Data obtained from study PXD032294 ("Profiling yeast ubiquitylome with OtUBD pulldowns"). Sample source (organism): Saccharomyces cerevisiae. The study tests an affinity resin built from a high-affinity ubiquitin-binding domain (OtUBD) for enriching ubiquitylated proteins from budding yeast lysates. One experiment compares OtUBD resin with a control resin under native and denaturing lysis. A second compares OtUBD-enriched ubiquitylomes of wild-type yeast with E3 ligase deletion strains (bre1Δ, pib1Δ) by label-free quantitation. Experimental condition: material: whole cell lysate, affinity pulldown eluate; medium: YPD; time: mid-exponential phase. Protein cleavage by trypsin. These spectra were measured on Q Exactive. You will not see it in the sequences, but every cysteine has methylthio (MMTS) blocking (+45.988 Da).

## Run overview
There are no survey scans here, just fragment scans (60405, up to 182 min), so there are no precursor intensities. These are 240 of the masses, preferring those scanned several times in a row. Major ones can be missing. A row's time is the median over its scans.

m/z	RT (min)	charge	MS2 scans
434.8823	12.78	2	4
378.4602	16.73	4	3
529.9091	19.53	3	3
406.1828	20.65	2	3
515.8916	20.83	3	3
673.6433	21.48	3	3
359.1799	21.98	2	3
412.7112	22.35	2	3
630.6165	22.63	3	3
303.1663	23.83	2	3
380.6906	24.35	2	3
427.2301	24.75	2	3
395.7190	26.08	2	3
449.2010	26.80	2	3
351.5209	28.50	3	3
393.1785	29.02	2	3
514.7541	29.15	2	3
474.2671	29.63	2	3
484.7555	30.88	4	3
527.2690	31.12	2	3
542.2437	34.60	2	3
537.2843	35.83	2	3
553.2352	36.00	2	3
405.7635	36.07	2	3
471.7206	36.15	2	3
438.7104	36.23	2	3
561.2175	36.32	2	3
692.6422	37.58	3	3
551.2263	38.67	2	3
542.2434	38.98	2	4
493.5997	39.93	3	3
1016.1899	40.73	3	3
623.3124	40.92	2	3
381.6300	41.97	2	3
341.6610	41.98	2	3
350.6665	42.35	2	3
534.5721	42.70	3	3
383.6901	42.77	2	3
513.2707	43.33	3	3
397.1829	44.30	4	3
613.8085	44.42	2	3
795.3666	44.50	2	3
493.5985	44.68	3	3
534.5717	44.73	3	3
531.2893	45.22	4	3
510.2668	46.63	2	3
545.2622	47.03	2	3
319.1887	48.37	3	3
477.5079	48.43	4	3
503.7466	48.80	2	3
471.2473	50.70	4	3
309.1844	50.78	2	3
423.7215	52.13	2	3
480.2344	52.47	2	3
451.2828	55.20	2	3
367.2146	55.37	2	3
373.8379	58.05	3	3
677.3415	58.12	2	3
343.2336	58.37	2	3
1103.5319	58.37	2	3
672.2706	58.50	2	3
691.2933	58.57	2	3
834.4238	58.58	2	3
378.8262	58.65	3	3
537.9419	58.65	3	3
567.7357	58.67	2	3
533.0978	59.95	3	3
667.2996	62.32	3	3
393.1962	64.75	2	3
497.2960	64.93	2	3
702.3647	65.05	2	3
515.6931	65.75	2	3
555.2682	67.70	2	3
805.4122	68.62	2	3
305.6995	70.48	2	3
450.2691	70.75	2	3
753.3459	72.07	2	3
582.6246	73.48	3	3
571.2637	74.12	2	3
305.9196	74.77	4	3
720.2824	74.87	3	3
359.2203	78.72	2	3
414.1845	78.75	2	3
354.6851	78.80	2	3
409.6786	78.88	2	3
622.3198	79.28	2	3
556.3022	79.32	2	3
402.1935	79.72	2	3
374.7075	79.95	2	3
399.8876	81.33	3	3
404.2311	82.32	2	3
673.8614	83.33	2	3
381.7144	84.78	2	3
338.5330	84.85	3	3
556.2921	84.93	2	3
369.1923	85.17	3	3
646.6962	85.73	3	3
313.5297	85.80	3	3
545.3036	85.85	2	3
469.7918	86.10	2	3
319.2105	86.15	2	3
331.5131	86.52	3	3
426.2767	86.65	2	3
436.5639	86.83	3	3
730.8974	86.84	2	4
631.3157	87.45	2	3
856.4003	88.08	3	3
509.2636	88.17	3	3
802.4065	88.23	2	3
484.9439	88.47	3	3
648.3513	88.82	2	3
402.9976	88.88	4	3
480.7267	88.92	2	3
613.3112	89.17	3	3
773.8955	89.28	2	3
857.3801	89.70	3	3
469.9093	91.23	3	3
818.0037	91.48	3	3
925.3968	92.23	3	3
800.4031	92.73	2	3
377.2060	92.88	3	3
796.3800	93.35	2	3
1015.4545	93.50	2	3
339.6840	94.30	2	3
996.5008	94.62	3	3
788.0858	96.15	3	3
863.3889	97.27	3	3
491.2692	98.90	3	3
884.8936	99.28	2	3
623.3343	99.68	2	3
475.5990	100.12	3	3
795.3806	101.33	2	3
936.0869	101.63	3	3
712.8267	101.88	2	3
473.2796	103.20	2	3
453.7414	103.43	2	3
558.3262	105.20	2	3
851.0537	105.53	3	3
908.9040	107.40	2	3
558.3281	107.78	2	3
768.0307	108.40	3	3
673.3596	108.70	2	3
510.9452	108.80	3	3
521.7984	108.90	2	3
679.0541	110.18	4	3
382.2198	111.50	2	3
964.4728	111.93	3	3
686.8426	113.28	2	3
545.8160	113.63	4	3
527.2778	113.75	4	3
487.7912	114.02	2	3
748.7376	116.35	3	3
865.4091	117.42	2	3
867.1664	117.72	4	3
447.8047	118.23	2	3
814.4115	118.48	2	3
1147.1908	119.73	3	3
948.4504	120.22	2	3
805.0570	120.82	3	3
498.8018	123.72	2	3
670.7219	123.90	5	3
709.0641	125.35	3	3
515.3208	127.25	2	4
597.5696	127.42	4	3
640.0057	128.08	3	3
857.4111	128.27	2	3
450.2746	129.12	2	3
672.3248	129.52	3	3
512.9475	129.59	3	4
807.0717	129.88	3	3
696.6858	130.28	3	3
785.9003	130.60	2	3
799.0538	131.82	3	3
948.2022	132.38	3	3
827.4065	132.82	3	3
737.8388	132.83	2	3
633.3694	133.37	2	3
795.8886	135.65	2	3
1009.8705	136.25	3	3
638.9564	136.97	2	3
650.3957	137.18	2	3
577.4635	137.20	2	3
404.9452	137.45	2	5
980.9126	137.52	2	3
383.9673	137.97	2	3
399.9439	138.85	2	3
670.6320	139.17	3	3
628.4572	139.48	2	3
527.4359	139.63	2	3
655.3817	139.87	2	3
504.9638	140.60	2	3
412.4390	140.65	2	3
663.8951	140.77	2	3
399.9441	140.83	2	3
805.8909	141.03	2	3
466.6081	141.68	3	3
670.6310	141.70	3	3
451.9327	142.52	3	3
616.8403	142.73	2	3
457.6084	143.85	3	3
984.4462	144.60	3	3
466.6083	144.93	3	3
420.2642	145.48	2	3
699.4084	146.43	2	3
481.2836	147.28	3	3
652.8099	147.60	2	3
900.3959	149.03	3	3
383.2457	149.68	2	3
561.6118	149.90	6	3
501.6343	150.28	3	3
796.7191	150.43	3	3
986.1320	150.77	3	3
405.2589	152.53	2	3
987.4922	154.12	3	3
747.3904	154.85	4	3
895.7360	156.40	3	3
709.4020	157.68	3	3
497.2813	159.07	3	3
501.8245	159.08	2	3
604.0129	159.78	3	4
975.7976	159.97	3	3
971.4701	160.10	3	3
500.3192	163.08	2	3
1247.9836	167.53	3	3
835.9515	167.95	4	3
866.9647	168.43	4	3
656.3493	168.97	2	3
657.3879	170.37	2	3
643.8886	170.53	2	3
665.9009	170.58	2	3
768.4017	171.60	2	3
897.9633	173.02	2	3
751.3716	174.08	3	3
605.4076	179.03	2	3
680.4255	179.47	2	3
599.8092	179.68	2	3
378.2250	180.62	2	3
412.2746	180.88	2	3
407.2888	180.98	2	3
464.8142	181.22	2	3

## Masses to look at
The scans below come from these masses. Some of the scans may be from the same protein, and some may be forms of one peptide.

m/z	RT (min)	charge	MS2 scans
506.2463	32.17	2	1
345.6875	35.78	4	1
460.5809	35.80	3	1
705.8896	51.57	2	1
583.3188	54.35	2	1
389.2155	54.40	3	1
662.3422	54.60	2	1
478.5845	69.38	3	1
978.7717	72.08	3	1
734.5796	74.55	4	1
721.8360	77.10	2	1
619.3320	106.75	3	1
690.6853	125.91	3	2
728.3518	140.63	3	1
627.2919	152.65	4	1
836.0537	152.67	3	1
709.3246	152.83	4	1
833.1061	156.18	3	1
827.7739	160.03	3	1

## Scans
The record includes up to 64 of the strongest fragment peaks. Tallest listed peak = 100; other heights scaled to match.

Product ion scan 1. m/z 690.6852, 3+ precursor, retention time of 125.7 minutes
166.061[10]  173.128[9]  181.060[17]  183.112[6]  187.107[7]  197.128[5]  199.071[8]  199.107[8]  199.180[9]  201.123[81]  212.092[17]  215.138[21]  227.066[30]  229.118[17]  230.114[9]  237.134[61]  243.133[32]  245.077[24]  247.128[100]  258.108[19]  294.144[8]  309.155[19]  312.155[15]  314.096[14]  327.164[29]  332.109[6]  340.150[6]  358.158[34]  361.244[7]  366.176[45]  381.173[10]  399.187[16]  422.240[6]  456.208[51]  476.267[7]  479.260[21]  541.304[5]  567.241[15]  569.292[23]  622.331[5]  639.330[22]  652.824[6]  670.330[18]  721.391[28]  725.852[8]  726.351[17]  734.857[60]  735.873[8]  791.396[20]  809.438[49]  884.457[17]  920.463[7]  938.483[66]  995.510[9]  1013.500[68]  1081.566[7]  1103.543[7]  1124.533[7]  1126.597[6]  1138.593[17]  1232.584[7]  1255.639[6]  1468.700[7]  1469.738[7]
Fragment annotation: y2 +DI 247.128; b2 +VH 237.134; b3 +E 366.176; b4 +L 479.260; b5 +K[GG] 721.391; b6 +Y 884.457; b7 +E 1013.500; b10(2+) +PTQ 670.330; b11 +E 1468.700; b11(2+) 734.857; b12(2+) +I 791.396; y2-18 229.118; y3-18 358.158; b11-18(2+) 725.852; internal PT 199.107; internal EL-28 215.138; internal ED-18 227.066; internal TQ 230.114; internal EL 243.133; internal ED 245.077; internal QE 258.108; internal PTQ-18 309.155; internal PTQ 327.164; internal EPTQ 456.208; internal PTQEI 569.292; internal HELK[GG] 622.331
Top candidate: VHELK[GG]YEPTQEIIEDI (90%)

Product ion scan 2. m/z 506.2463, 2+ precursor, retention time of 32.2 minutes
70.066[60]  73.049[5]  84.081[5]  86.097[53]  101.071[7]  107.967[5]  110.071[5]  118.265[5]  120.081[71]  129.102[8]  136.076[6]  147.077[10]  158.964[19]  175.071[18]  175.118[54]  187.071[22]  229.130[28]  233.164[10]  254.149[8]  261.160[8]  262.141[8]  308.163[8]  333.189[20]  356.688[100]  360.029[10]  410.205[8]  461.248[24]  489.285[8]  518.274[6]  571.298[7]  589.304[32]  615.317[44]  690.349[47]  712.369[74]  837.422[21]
Fragment annotation: y1 +R 175.118; y3 +GT 333.189; y4 +Q 461.248; y5 +Q 589.304; y6 +T 690.349; y7 +F 837.422; b2 +SS 175.071; y5-18 571.298; y7-18(2+) 410.205; a2 147.077; immonium Q 101.071; immonium F 120.081
Top candidate: SSFTQQGTR (99%)

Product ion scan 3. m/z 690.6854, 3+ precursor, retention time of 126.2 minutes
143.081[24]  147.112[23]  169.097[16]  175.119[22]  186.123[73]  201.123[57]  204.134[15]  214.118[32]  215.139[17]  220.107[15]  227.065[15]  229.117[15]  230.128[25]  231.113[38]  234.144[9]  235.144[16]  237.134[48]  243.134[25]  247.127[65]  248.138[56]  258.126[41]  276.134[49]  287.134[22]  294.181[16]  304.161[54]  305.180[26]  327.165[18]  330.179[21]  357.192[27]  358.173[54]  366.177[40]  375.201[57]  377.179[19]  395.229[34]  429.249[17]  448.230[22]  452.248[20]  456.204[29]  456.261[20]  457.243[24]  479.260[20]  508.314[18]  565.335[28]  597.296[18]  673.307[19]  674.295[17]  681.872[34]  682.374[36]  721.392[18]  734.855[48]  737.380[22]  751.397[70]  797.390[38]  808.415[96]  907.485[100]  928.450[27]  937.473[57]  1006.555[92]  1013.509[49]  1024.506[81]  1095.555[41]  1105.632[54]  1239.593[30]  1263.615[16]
Fragment annotation: y2 +DI 247.127; b2 +VH 237.134; b3 +E 366.177; b4 +L 479.260; b5 +K[GG] 721.392; b7 +YE 1013.509; b11(2+) 734.855; y2-18 229.117; b9-18(2+) 597.296
Top candidate: VHELK[GG]YEPTQEIIEDI (40%)

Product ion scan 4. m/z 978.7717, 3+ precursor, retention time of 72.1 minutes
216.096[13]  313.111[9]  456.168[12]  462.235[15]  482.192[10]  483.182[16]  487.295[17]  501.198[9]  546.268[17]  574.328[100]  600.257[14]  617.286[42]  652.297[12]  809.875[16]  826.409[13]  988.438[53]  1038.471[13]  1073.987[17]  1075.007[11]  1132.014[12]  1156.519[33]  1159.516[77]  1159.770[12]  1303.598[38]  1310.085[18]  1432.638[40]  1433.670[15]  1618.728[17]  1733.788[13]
Fragment annotation: y4 487.295; y5 +S 574.328; y7 +HD 826.409; y10 +NSE 1156.519; y11 +F 1303.598; y11(2+) 652.297; y12 +E 1432.638; y14 +SV 1618.728; y14(2+) 809.875; y15 +D 1733.788; y18(2+) +GNA 988.438; y22(2+) 1159.516; b6 617.286; b5-17 501.198; b6-17 600.257; internal SQ 216.096
Top candidate: TSQSNVGDAVGNADSVEFNSEHDSPSKR (90%)

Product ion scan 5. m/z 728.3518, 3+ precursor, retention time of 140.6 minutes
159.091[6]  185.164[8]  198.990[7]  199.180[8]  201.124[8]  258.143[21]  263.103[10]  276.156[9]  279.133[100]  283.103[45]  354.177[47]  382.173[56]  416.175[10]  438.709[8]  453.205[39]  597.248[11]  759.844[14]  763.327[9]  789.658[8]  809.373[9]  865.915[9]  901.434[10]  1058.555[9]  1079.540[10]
Fragment annotation: y2 +EK 276.156; y12(2+) 759.844; y13(2+) +V 809.373; y14(2+) +L 865.915; y15(2+) +A 901.434; b3 +[Gln->pyro-Glu]-QGN 283.103; b4 +V 382.173; b5 +A 453.205; y2-18 258.143; a4 354.177; immonium W 159.091
Top candidate: [Gln->pyro-Glu]-QGNVALVWENLRGDEQDEK (90%)

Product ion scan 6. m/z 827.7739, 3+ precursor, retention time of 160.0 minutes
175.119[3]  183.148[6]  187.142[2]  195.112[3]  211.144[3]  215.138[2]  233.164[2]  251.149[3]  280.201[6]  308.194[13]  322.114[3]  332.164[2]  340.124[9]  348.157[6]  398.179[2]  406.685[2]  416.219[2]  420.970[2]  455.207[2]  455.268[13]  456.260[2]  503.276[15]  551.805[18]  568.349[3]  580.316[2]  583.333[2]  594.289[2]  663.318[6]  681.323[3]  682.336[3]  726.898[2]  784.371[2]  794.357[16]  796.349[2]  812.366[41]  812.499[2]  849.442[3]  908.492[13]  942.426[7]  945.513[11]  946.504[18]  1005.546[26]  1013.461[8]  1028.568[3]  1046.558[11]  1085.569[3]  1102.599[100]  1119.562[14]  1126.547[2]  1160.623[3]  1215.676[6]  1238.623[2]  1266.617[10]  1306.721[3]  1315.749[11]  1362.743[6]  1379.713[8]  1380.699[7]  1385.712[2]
Fragment annotation: y1 +R 175.119; y7 908.492; y8 +P 1005.546; y8(2+) 503.276; y9 +P 1102.599; y9(2+) 551.805; y10 +L 1215.676; y11 +F 1362.743; b2 +HL 251.149; b5 +TNQ 594.289; b6 +S 681.323; b7 +M 812.366; b7(2+) 406.685; b8(2+) +P 455.207; b10 +PI 1119.562; b11 +F 1266.617; b12 +L 1379.713; y9-17 1085.569; b6-18 663.318; b6-18(2+) 332.164; b7-18 794.357; b7-17(2+) 398.179; a7 784.371; a11 1238.623; internal PI-28 183.148; internal LT-28 187.142; internal PP 195.112; internal PI 211.144; internal LT 215.138; internal PPI 308.194; internal PPIFL 568.349
Top candidate: HLTNQSMPPIFLPPPNYLFVR (99%)

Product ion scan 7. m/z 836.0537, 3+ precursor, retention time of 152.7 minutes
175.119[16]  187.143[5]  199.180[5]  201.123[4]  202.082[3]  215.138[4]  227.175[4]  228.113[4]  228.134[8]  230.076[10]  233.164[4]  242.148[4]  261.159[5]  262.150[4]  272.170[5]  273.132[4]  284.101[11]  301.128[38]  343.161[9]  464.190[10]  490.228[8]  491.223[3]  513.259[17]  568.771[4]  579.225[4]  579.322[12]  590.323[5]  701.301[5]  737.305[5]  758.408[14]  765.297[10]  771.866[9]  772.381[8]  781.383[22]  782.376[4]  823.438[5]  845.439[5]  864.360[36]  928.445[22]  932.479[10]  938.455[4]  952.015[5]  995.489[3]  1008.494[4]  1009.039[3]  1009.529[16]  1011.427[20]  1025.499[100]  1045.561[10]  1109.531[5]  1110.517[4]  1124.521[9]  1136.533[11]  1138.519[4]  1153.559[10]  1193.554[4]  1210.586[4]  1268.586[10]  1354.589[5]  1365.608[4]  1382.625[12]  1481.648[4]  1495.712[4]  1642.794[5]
Fragment annotation: y1 +R 175.119; y4 +EFK 579.322; y6 +SD 781.383; y7 +F 928.445; y8 +P 1025.499; y8(2+) 513.259; y9 +Q 1153.559; y10 +D 1268.586; y11 +N 1382.625; y12 +L 1495.712; y13 +F 1642.794; b2 +YH 301.128; b3 +Y 464.190; b4 +D 579.225; b5 +W 765.297; b6 +V 864.360; b7 +F 1011.427; b8 +L 1124.521; b11 +NDQ 1481.648; y9-17 1136.533; y9-17(2+) 568.771; y11-17 1365.608; a2 273.132; a5 737.305; internal ND-28 202.082; internal LN 228.134; internal ND 230.076; internal FL-28 233.164; internal FL 261.159; internal LND 343.161; internal FLND 490.228
Top candidate: YHYDWVFLNDQPFSDEFKR (99%)

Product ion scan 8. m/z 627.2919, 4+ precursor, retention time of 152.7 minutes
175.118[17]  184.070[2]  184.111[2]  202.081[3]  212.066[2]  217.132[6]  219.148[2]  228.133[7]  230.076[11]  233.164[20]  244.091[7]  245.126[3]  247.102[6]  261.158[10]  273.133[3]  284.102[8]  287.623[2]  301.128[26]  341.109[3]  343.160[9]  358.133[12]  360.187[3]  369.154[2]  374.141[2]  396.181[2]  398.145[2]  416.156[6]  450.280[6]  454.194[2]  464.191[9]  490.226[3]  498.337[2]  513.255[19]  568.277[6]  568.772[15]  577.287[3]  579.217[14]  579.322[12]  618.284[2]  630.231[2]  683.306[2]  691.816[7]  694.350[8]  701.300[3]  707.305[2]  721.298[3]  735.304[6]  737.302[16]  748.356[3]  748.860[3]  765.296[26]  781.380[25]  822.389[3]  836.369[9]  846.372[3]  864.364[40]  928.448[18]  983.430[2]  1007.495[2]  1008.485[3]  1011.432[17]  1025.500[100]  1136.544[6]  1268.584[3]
The same neutral mass as scan 7, at another charge and at about the same time. The peaks in common include scan 7's b7, y1, y4, y6, y7, y8, y8(2+) and y10.
Fragment annotation: y1 +R 175.118; y3 +FK 450.280; y4 +E 579.322; y5 +D 694.350; y6 +S 781.380; y7 +F 928.448; y8 +P 1025.500; y8(2+) 513.255; y9(2+) +Q 577.287; y10 +D 1268.584; y11(2+) +N 691.816; y12(2+) +L 748.356; b2 +YH 301.128; b3 +Y 464.191; b4 +D 579.217; b5 +W 765.296; b6 +V 864.364; b7 +F 1011.432; y3-17(2+) 217.132; y8-18 1007.495; y9-18(2+) 568.277; y9-17(2+) 568.772; y11-17(2+) 683.306; a2 273.133; a5 737.302; a6 836.369; a7 983.430; internal ND-28 202.081; internal LN 228.133; internal ND 230.076; internal FL-28 233.164; internal DQ 244.091; internal PF 245.126; internal FL 261.158; internal LND 343.160; internal NDQ 358.133; internal HYD 416.156; internal FLND 490.226; y12(2+) M+1 748.860
Top candidate: YHYDWVFLNDQPFSDEFKR (99%)

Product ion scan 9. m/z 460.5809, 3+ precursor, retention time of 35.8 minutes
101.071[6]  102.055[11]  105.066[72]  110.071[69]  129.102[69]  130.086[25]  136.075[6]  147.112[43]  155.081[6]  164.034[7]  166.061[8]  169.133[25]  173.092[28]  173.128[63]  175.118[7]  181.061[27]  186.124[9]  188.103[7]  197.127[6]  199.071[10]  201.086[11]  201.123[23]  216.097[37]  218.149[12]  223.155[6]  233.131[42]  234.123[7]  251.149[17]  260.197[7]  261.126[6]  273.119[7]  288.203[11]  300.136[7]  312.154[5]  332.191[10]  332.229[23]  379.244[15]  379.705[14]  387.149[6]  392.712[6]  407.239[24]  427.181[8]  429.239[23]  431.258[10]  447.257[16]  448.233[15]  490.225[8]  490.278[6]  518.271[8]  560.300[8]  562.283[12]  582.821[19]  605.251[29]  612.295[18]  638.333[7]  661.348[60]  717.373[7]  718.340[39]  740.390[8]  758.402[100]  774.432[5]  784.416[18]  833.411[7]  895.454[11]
Fragment annotation: y1 +K 147.112; y3 +GK 332.229; y4 +D 447.257; y5 +D 562.283; y6 +V 661.348; y7 +P 758.402; y7(2+) 379.705; y8 +H 895.454; y8(2+) 448.233; y11(2+) +GVI 582.821; b2 +SQ 216.097; b3 +G 273.119; y1-18 129.102; y1-17 130.086; y7-18 740.390; y12-17(2+) 638.333; b2-17 199.071; a2 188.103; internal PV-28 169.133; internal GK 186.124; internal PV 197.127; internal IH-28 223.155; internal IH 251.149; internal PVD 312.154; internal VDDG 387.149; internal GVIH 407.239; internal PVDD 427.181; internal PVDDGK 612.295; immonium Q 101.071; immonium H 110.071
Top candidate: SQGVIHPVDDGKK (99%)
Probable co-eluting peptide: M[Oxidation]ITEVNAK, 2+, precursor 461.24. Ions: y2 218.149; b2 261.126; y3 332.191; y4 431.258; y5 560.300; y7 774.432

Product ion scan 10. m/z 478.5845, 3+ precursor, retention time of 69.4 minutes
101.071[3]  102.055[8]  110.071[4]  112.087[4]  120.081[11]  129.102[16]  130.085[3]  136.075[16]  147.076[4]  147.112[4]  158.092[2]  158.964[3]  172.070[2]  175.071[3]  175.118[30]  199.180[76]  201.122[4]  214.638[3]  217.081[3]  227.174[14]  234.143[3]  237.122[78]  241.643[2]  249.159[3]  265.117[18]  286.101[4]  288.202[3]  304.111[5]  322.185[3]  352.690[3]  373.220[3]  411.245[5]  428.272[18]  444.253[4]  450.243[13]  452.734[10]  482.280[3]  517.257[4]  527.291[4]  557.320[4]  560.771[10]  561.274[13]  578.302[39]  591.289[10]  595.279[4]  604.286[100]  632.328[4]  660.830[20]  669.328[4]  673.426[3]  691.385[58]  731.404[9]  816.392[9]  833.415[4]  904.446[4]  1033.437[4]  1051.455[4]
Fragment annotation: y1 +R 175.118; y3 +PR 428.272; y3(2+) 214.638; y4 +E 557.320; y6 +FE 833.415; y7 +A 904.446; y7(2+) 452.734; y8(2+) +E 517.257; y9(2+) +S 560.771; y10(2+) +S 604.286; y11(2+) +I 660.830; b2 +II 227.174; y1-17 158.092; y3-17 411.245; y5-17 669.328; y6-17 816.392; y10-18(2+) 595.279; a2 199.180; internal SS-28 147.076; internal SS 175.071; internal IS 201.122; internal SE 217.081; internal SSE-18 286.101; internal SSE 304.111; immonium E 102.055; immonium R-17 112.087; immonium F 120.081; y9(2+) M+1 561.274
Top candidate: IISSEAFEEPRR (99%)

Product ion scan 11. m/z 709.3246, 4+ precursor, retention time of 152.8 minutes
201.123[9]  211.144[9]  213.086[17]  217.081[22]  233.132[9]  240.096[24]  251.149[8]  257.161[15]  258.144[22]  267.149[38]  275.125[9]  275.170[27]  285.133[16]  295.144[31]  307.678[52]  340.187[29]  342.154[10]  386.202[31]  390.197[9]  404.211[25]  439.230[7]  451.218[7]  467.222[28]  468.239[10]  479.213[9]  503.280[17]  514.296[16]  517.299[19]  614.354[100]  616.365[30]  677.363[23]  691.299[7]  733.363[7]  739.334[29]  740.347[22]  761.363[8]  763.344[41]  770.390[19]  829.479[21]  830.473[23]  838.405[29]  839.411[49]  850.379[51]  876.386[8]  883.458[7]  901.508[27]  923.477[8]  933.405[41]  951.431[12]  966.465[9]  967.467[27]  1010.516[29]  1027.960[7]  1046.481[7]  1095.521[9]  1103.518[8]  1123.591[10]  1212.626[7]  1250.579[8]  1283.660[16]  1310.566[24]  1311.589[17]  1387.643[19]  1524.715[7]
Fragment annotation: y2 +QK 275.170; y3 +E 404.211; y4 +I 517.299; y5 +P 614.354; y5(2+) 307.678; y6 +C 763.344; y7 +S 850.379; y8 +T 951.431; y11 +PDF 1310.566; b2 +SE 217.081; b4 +IH 467.222; b6 +FF 761.363; b7 +D 876.386; b8 +G 933.405; b9 +L 1046.481; b10 +G 1103.518; b11 +F 1250.579; b12 +H 1387.643; b13 +H 1524.715; y2-18 257.161; y2-17 258.144; y3-18 386.202; a4 439.230; a6 733.363; internal PI 211.144; internal PD 213.086; internal IH 251.149; internal FF-28 267.149; internal HH 275.125; internal HF 285.133; internal FF 295.144; internal PIE 340.187; internal GFH 342.154; internal GFHH 479.213
Top candidate: SEIHFFDGLGFHHPDFTSCPIEQK (99%)

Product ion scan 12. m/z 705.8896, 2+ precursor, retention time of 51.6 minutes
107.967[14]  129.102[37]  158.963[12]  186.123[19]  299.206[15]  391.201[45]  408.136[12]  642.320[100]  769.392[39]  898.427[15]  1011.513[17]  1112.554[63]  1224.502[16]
Fragment annotation: y6 769.392; y7 +E 898.427; y8 +L 1011.513; y9 +T 1112.554; b2 +GK 186.123; b3 +I 299.206
Top candidate: GKITLESHEIQR (90%)

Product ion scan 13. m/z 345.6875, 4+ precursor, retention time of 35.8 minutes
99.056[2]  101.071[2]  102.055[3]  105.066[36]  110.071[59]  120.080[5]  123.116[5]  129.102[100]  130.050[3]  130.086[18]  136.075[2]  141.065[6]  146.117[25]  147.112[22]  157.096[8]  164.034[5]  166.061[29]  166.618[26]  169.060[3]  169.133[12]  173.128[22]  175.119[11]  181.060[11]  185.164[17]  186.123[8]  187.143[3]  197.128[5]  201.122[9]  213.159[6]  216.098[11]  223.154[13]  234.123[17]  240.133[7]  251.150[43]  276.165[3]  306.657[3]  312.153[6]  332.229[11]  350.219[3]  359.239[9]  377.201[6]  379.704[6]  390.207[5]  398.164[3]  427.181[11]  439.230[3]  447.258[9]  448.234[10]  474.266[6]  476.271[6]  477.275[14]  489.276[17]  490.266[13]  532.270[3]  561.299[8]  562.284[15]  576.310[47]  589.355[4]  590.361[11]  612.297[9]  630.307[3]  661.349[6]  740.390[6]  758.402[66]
Same neutral mass as scan 9, at another charge and at about the same time. The peaks in common include that scan's y1, y3, y4, y5, y6, y7, y7(2+) and y8(2+).
Fragment annotation: y1 +K 147.112; y3 +GK 332.229; y3(2+) 166.618; y4 +D 447.258; y5 +D 562.284; y6 +V 661.349; y7 +P 758.402; y7(2+) 379.704; y8(2+) +H 448.234; b2 +SQ 216.098; y1-18 129.102; y1-17 130.086; y7-18 740.390; y8-18(2+) 439.230; internal PVD 312.153; internal VIH 350.219; internal PVDD 427.181; internal PVDDGK 612.297; immonium Q 101.071; immonium H 110.071
Top candidate: SQGVIHPVDDGKK (99%)

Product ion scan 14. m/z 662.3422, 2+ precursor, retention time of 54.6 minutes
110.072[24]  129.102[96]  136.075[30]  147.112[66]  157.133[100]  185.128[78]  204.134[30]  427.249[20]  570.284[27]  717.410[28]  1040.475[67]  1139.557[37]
Fragment annotation: y1 +K 147.112; y2 +G 204.134; y9 1040.475; y10 +V 1139.557; y10(2+) 570.284; b2 +IA 185.128; y1-18 129.102; a2 157.133; immonium Y 136.075
Top candidate: IAVDESKDYVGK (90%)

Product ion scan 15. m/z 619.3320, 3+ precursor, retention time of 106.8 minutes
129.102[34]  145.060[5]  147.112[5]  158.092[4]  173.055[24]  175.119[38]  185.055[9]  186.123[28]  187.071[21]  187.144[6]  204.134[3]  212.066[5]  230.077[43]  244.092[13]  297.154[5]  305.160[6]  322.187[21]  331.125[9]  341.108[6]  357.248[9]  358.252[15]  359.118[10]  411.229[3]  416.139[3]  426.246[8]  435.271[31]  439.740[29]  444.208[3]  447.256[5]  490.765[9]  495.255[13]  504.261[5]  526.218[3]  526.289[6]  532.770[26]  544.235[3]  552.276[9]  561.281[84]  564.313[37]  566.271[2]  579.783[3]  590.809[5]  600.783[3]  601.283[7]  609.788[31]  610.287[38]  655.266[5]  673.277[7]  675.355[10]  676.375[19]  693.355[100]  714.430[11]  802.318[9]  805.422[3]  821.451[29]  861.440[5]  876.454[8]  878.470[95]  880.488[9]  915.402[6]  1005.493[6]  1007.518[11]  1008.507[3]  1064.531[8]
Fragment annotation: y1 +R 175.119; y2 +F 322.187; y6 676.375; y7 +E 805.422; y8 +A 876.454; y9 +E 1005.493; b6 714.430; b7(2+) +H 426.246; b8(2+) +E 490.765; b9(2+) +A 526.289; b10(2+) +E 590.809; y1-17 158.092; y2-17 305.160
Top candidate: RPFLSLHEAEPVTGFR (90%)

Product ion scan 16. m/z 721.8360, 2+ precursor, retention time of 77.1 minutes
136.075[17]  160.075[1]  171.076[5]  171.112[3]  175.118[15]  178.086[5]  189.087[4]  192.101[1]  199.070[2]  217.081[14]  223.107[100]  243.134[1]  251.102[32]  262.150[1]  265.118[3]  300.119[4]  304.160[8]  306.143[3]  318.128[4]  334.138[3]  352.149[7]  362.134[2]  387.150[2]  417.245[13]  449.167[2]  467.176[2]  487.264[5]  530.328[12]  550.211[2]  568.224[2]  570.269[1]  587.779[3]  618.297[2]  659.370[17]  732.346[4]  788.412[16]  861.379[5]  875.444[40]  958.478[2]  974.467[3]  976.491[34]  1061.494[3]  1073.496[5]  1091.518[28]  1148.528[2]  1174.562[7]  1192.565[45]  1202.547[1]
Fragment annotation: y1 +R 175.118; y2 +E 304.160; y3 +I 417.245; y4 +I 530.328; y5 +E 659.370; y6 +E 788.412; y7 +S 875.444; y8 +T 976.491; y9 +D 1091.518; y10 +T 1192.565; b2 +SY 251.102; b3 +T 352.149; b4 +D 467.176; b5 +T 568.224; y8-18 958.478; y10-18 1174.562; y10-18(2+) 587.779; b3-18 334.138; b4-18 449.167; b5-18 550.211; a2 223.107; internal TS-18 171.076; internal TS 189.087; internal TD-18 199.070; internal TD 217.081; internal EI 243.134; internal YT 265.118; internal TDT-18 300.119; internal TDT 318.128; immonium Y 136.075
Top candidate: SYTDTSEEIIER (99%)

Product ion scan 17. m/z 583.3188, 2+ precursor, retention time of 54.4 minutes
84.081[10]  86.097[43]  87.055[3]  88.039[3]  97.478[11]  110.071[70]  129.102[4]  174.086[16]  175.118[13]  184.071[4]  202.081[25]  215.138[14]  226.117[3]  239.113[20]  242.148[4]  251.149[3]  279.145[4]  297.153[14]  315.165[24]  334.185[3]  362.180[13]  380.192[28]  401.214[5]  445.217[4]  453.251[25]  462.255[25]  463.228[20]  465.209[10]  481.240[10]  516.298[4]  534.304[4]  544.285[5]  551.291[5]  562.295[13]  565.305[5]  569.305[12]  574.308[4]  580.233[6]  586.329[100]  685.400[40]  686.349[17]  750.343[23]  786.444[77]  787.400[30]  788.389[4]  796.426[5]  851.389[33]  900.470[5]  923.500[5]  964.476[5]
Fragment annotation: y1 +R 175.118; y5 586.329; y6 +V 685.400; y7 +T 786.444; y8 +H 923.500; y8(2+) 462.255; b3 +ELH 380.192; b4 +T 481.240; y5-17 569.305; y8-18(2+) 453.251; b3-18 362.180; b4-18 463.228; b5-18 562.295; a2 215.138; precursor-18(2+) 574.308; internal HT 239.113; internal LH 251.149; immonium L/I 86.097; immonium N 87.055; immonium H 110.071
Top candidate: ELHTVPSNLR (99%)
Probable co-eluting peptide: NSLTGLDM[Oxidation]GGGK, 2+, precursor 583.28. Ions: b2 202.081; b3 315.165; y5 465.209; y8 750.343; y9 851.389; y10 964.476

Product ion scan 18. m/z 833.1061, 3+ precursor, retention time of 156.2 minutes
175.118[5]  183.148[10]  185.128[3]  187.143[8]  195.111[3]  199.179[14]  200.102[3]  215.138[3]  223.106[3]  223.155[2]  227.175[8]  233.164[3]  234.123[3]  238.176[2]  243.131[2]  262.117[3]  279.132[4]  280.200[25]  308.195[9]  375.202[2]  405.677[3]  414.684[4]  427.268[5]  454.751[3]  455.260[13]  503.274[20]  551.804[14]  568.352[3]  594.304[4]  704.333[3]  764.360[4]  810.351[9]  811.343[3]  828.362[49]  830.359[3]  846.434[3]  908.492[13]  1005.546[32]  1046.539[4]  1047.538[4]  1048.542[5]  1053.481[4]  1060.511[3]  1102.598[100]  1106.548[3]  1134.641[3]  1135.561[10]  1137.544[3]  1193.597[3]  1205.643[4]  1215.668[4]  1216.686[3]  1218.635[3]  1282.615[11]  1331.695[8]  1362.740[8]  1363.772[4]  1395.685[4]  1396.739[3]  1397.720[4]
Against scan 6, the neutral mass is about 16.00 Da heavier. The peaks in common include that scan's y1, y7, y8, y8(2+), y9, y9(2+), y10 and y11. Shifted by that mass, divided by the ion's charge: scan 6's b7 to 828.362, b7(2+) to 414.684, b10 to 1135.561, b11 to 1282.615, b12 to 1395.685.
Fragment annotation: y1 +R 175.118; y7 908.492; y7(2+) 454.751; y8 +P 1005.546; y8(2+) 503.274; y9 +P 1102.598; y9(2+) 551.804; y10 +L 1215.668; y11 +F 1362.740; b5 594.304; b7 +SM[Oxidation] 828.362; b7(2+) 414.684; b10 +PPI 1135.561; b11 +F 1282.615; b12 +L 1395.685; b7-64 764.360; b7-18 810.351; b7-17 811.343; b7-18(2+) 405.677; b12-64 1331.695; a2 223.155; internal LT-28 187.143; internal PP 195.111; internal LT 215.138; internal PPI 308.195; internal PPIF 455.260
Top candidate: HLTNQSM[Oxidation]PPIFLPPPNYLFVR (90%)

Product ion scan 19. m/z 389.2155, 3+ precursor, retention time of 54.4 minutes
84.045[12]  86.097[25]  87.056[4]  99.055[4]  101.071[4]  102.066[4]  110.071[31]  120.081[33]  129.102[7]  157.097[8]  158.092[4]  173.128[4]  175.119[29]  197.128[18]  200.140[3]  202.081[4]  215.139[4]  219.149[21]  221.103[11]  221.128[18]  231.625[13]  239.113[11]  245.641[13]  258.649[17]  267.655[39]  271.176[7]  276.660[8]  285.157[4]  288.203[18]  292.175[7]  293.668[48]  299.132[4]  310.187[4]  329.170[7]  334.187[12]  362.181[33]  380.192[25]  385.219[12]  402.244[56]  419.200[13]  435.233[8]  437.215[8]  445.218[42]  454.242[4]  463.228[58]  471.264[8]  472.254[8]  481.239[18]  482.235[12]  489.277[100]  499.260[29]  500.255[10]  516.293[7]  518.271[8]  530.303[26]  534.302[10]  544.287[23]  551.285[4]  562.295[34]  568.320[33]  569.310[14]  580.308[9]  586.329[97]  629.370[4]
Same neutral mass as scan 17, at another charge and at about the same time. The peaks in common include scan 17's b3, b4, y1 and y5.
Fragment annotation: y1 +R 175.119; y2 +L 288.203; y3 +N 402.244; y4 +S 489.277; y5 +P 586.329; y5(2+) 293.668; b3 +ELH 380.192; b4 +T 481.239; b5 +V 580.308; y1-17 158.092; y2-17 271.176; y3-17 385.219; y4-18 471.264; y4-17 472.254; y5-18 568.320; y5-17(2+) 285.157; b3-18 362.181; b4-18 463.228; b5-18 562.295; a2 215.139; internal VP 197.128; internal SN 202.081; internal HT-18 221.103; internal HT 239.113; internal PSN 299.132; internal HTVP 435.233; immonium E-18 84.045; immonium L/I 86.097; immonium N 87.056; immonium H 110.071
Top candidate: ELHTVPSNLR (99%)

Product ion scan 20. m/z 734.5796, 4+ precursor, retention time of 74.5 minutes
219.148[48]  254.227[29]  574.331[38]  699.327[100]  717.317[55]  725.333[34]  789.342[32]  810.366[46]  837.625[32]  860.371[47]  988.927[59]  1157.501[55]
Relative to scan 4, this peptide measures about 1.00 Da heavier. Shared peaks include that scan's y5. Moved by the same mass, divided by the ion's charge: scan 4's y10 to 1157.501, y14(2+) to 810.366, y18(2+) to 988.927.
Fragment annotation: y5 574.331; y10 1157.501; y12(2+) +EF 717.317; y14(2+) +SV 810.366; y18(2+) 988.927; b8 789.342; b9 +A 860.371
Top candidate: TSQSNVGDAVGNADSVEFN[Deamidated]SEHDSPSKR (80%)

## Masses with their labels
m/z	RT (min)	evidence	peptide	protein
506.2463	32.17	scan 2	SSFTQQGTR	TGL5
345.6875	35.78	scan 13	SQGVIHPVDDGKK	KTR3
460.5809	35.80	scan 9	SQGVIHPVDDGKK	KTR3
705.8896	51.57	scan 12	GKITLESHEIQR	ITR1
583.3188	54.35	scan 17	ELHTVPSNLR	ITR1
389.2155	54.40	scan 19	ELHTVPSNLR	ITR1
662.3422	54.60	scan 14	IAVDESKDYVGK	VID27
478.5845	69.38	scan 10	IISSEAFEEPRR	VID27
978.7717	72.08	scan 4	TSQSNVGDAVGNADSVEFNSEHDSPSKR	ITR1
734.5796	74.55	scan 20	TSQSNVGDAVGNADSVEFN[Deamidated]SEHDSPSKR (uncertain)	ITR1, if the peptide is right
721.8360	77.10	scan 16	SYTDTSEEIIER	ITR1
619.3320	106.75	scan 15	RPFLSLHEAEPVTGFR	NGL2
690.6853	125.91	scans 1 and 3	VHELK[GG]YEPTQEIIEDI	ITR1
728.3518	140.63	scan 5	[Gln->pyro-Glu]-QGNVALVWENLRGDEQDEK	VID27
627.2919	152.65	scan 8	YHYDWVFLNDQPFSDEFKR	KTR3
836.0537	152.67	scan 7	YHYDWVFLNDQPFSDEFKR	KTR3
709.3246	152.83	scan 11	SEIHFFDGLGFHHPDFTSCPIEQK	KTR3
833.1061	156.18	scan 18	HLTNQSM[Oxidation]PPIFLPPPNYLFVR	POP2
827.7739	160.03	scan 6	HLTNQSMPPIFLPPPNYLFVR	POP2

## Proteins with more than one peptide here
- Scans 1, 4, 12, 16, 17 and 19: 5 peptides of Myo-inositol transporter 1 (ITR1, P30605). These scans cover residues 12-51, 289-300, 327-336 and 569-584 of its 584 residues. Scans 3 and 20 may belong here too.
- Scans 5, 10 and 14: 3 peptides of Vacuolar import and degradation protein 27 (VID27, P40157). These scans cover residues 114-132, 403-414 and 554-565 of its 782 residues.
- Scans 7, 8, 9, 11 and 13: 3 peptides of Probable mannosyltransferase KTR3 (KTR3, P38130). These scans cover residues 73-85, 117-135 and 342-365 of its 404 residues.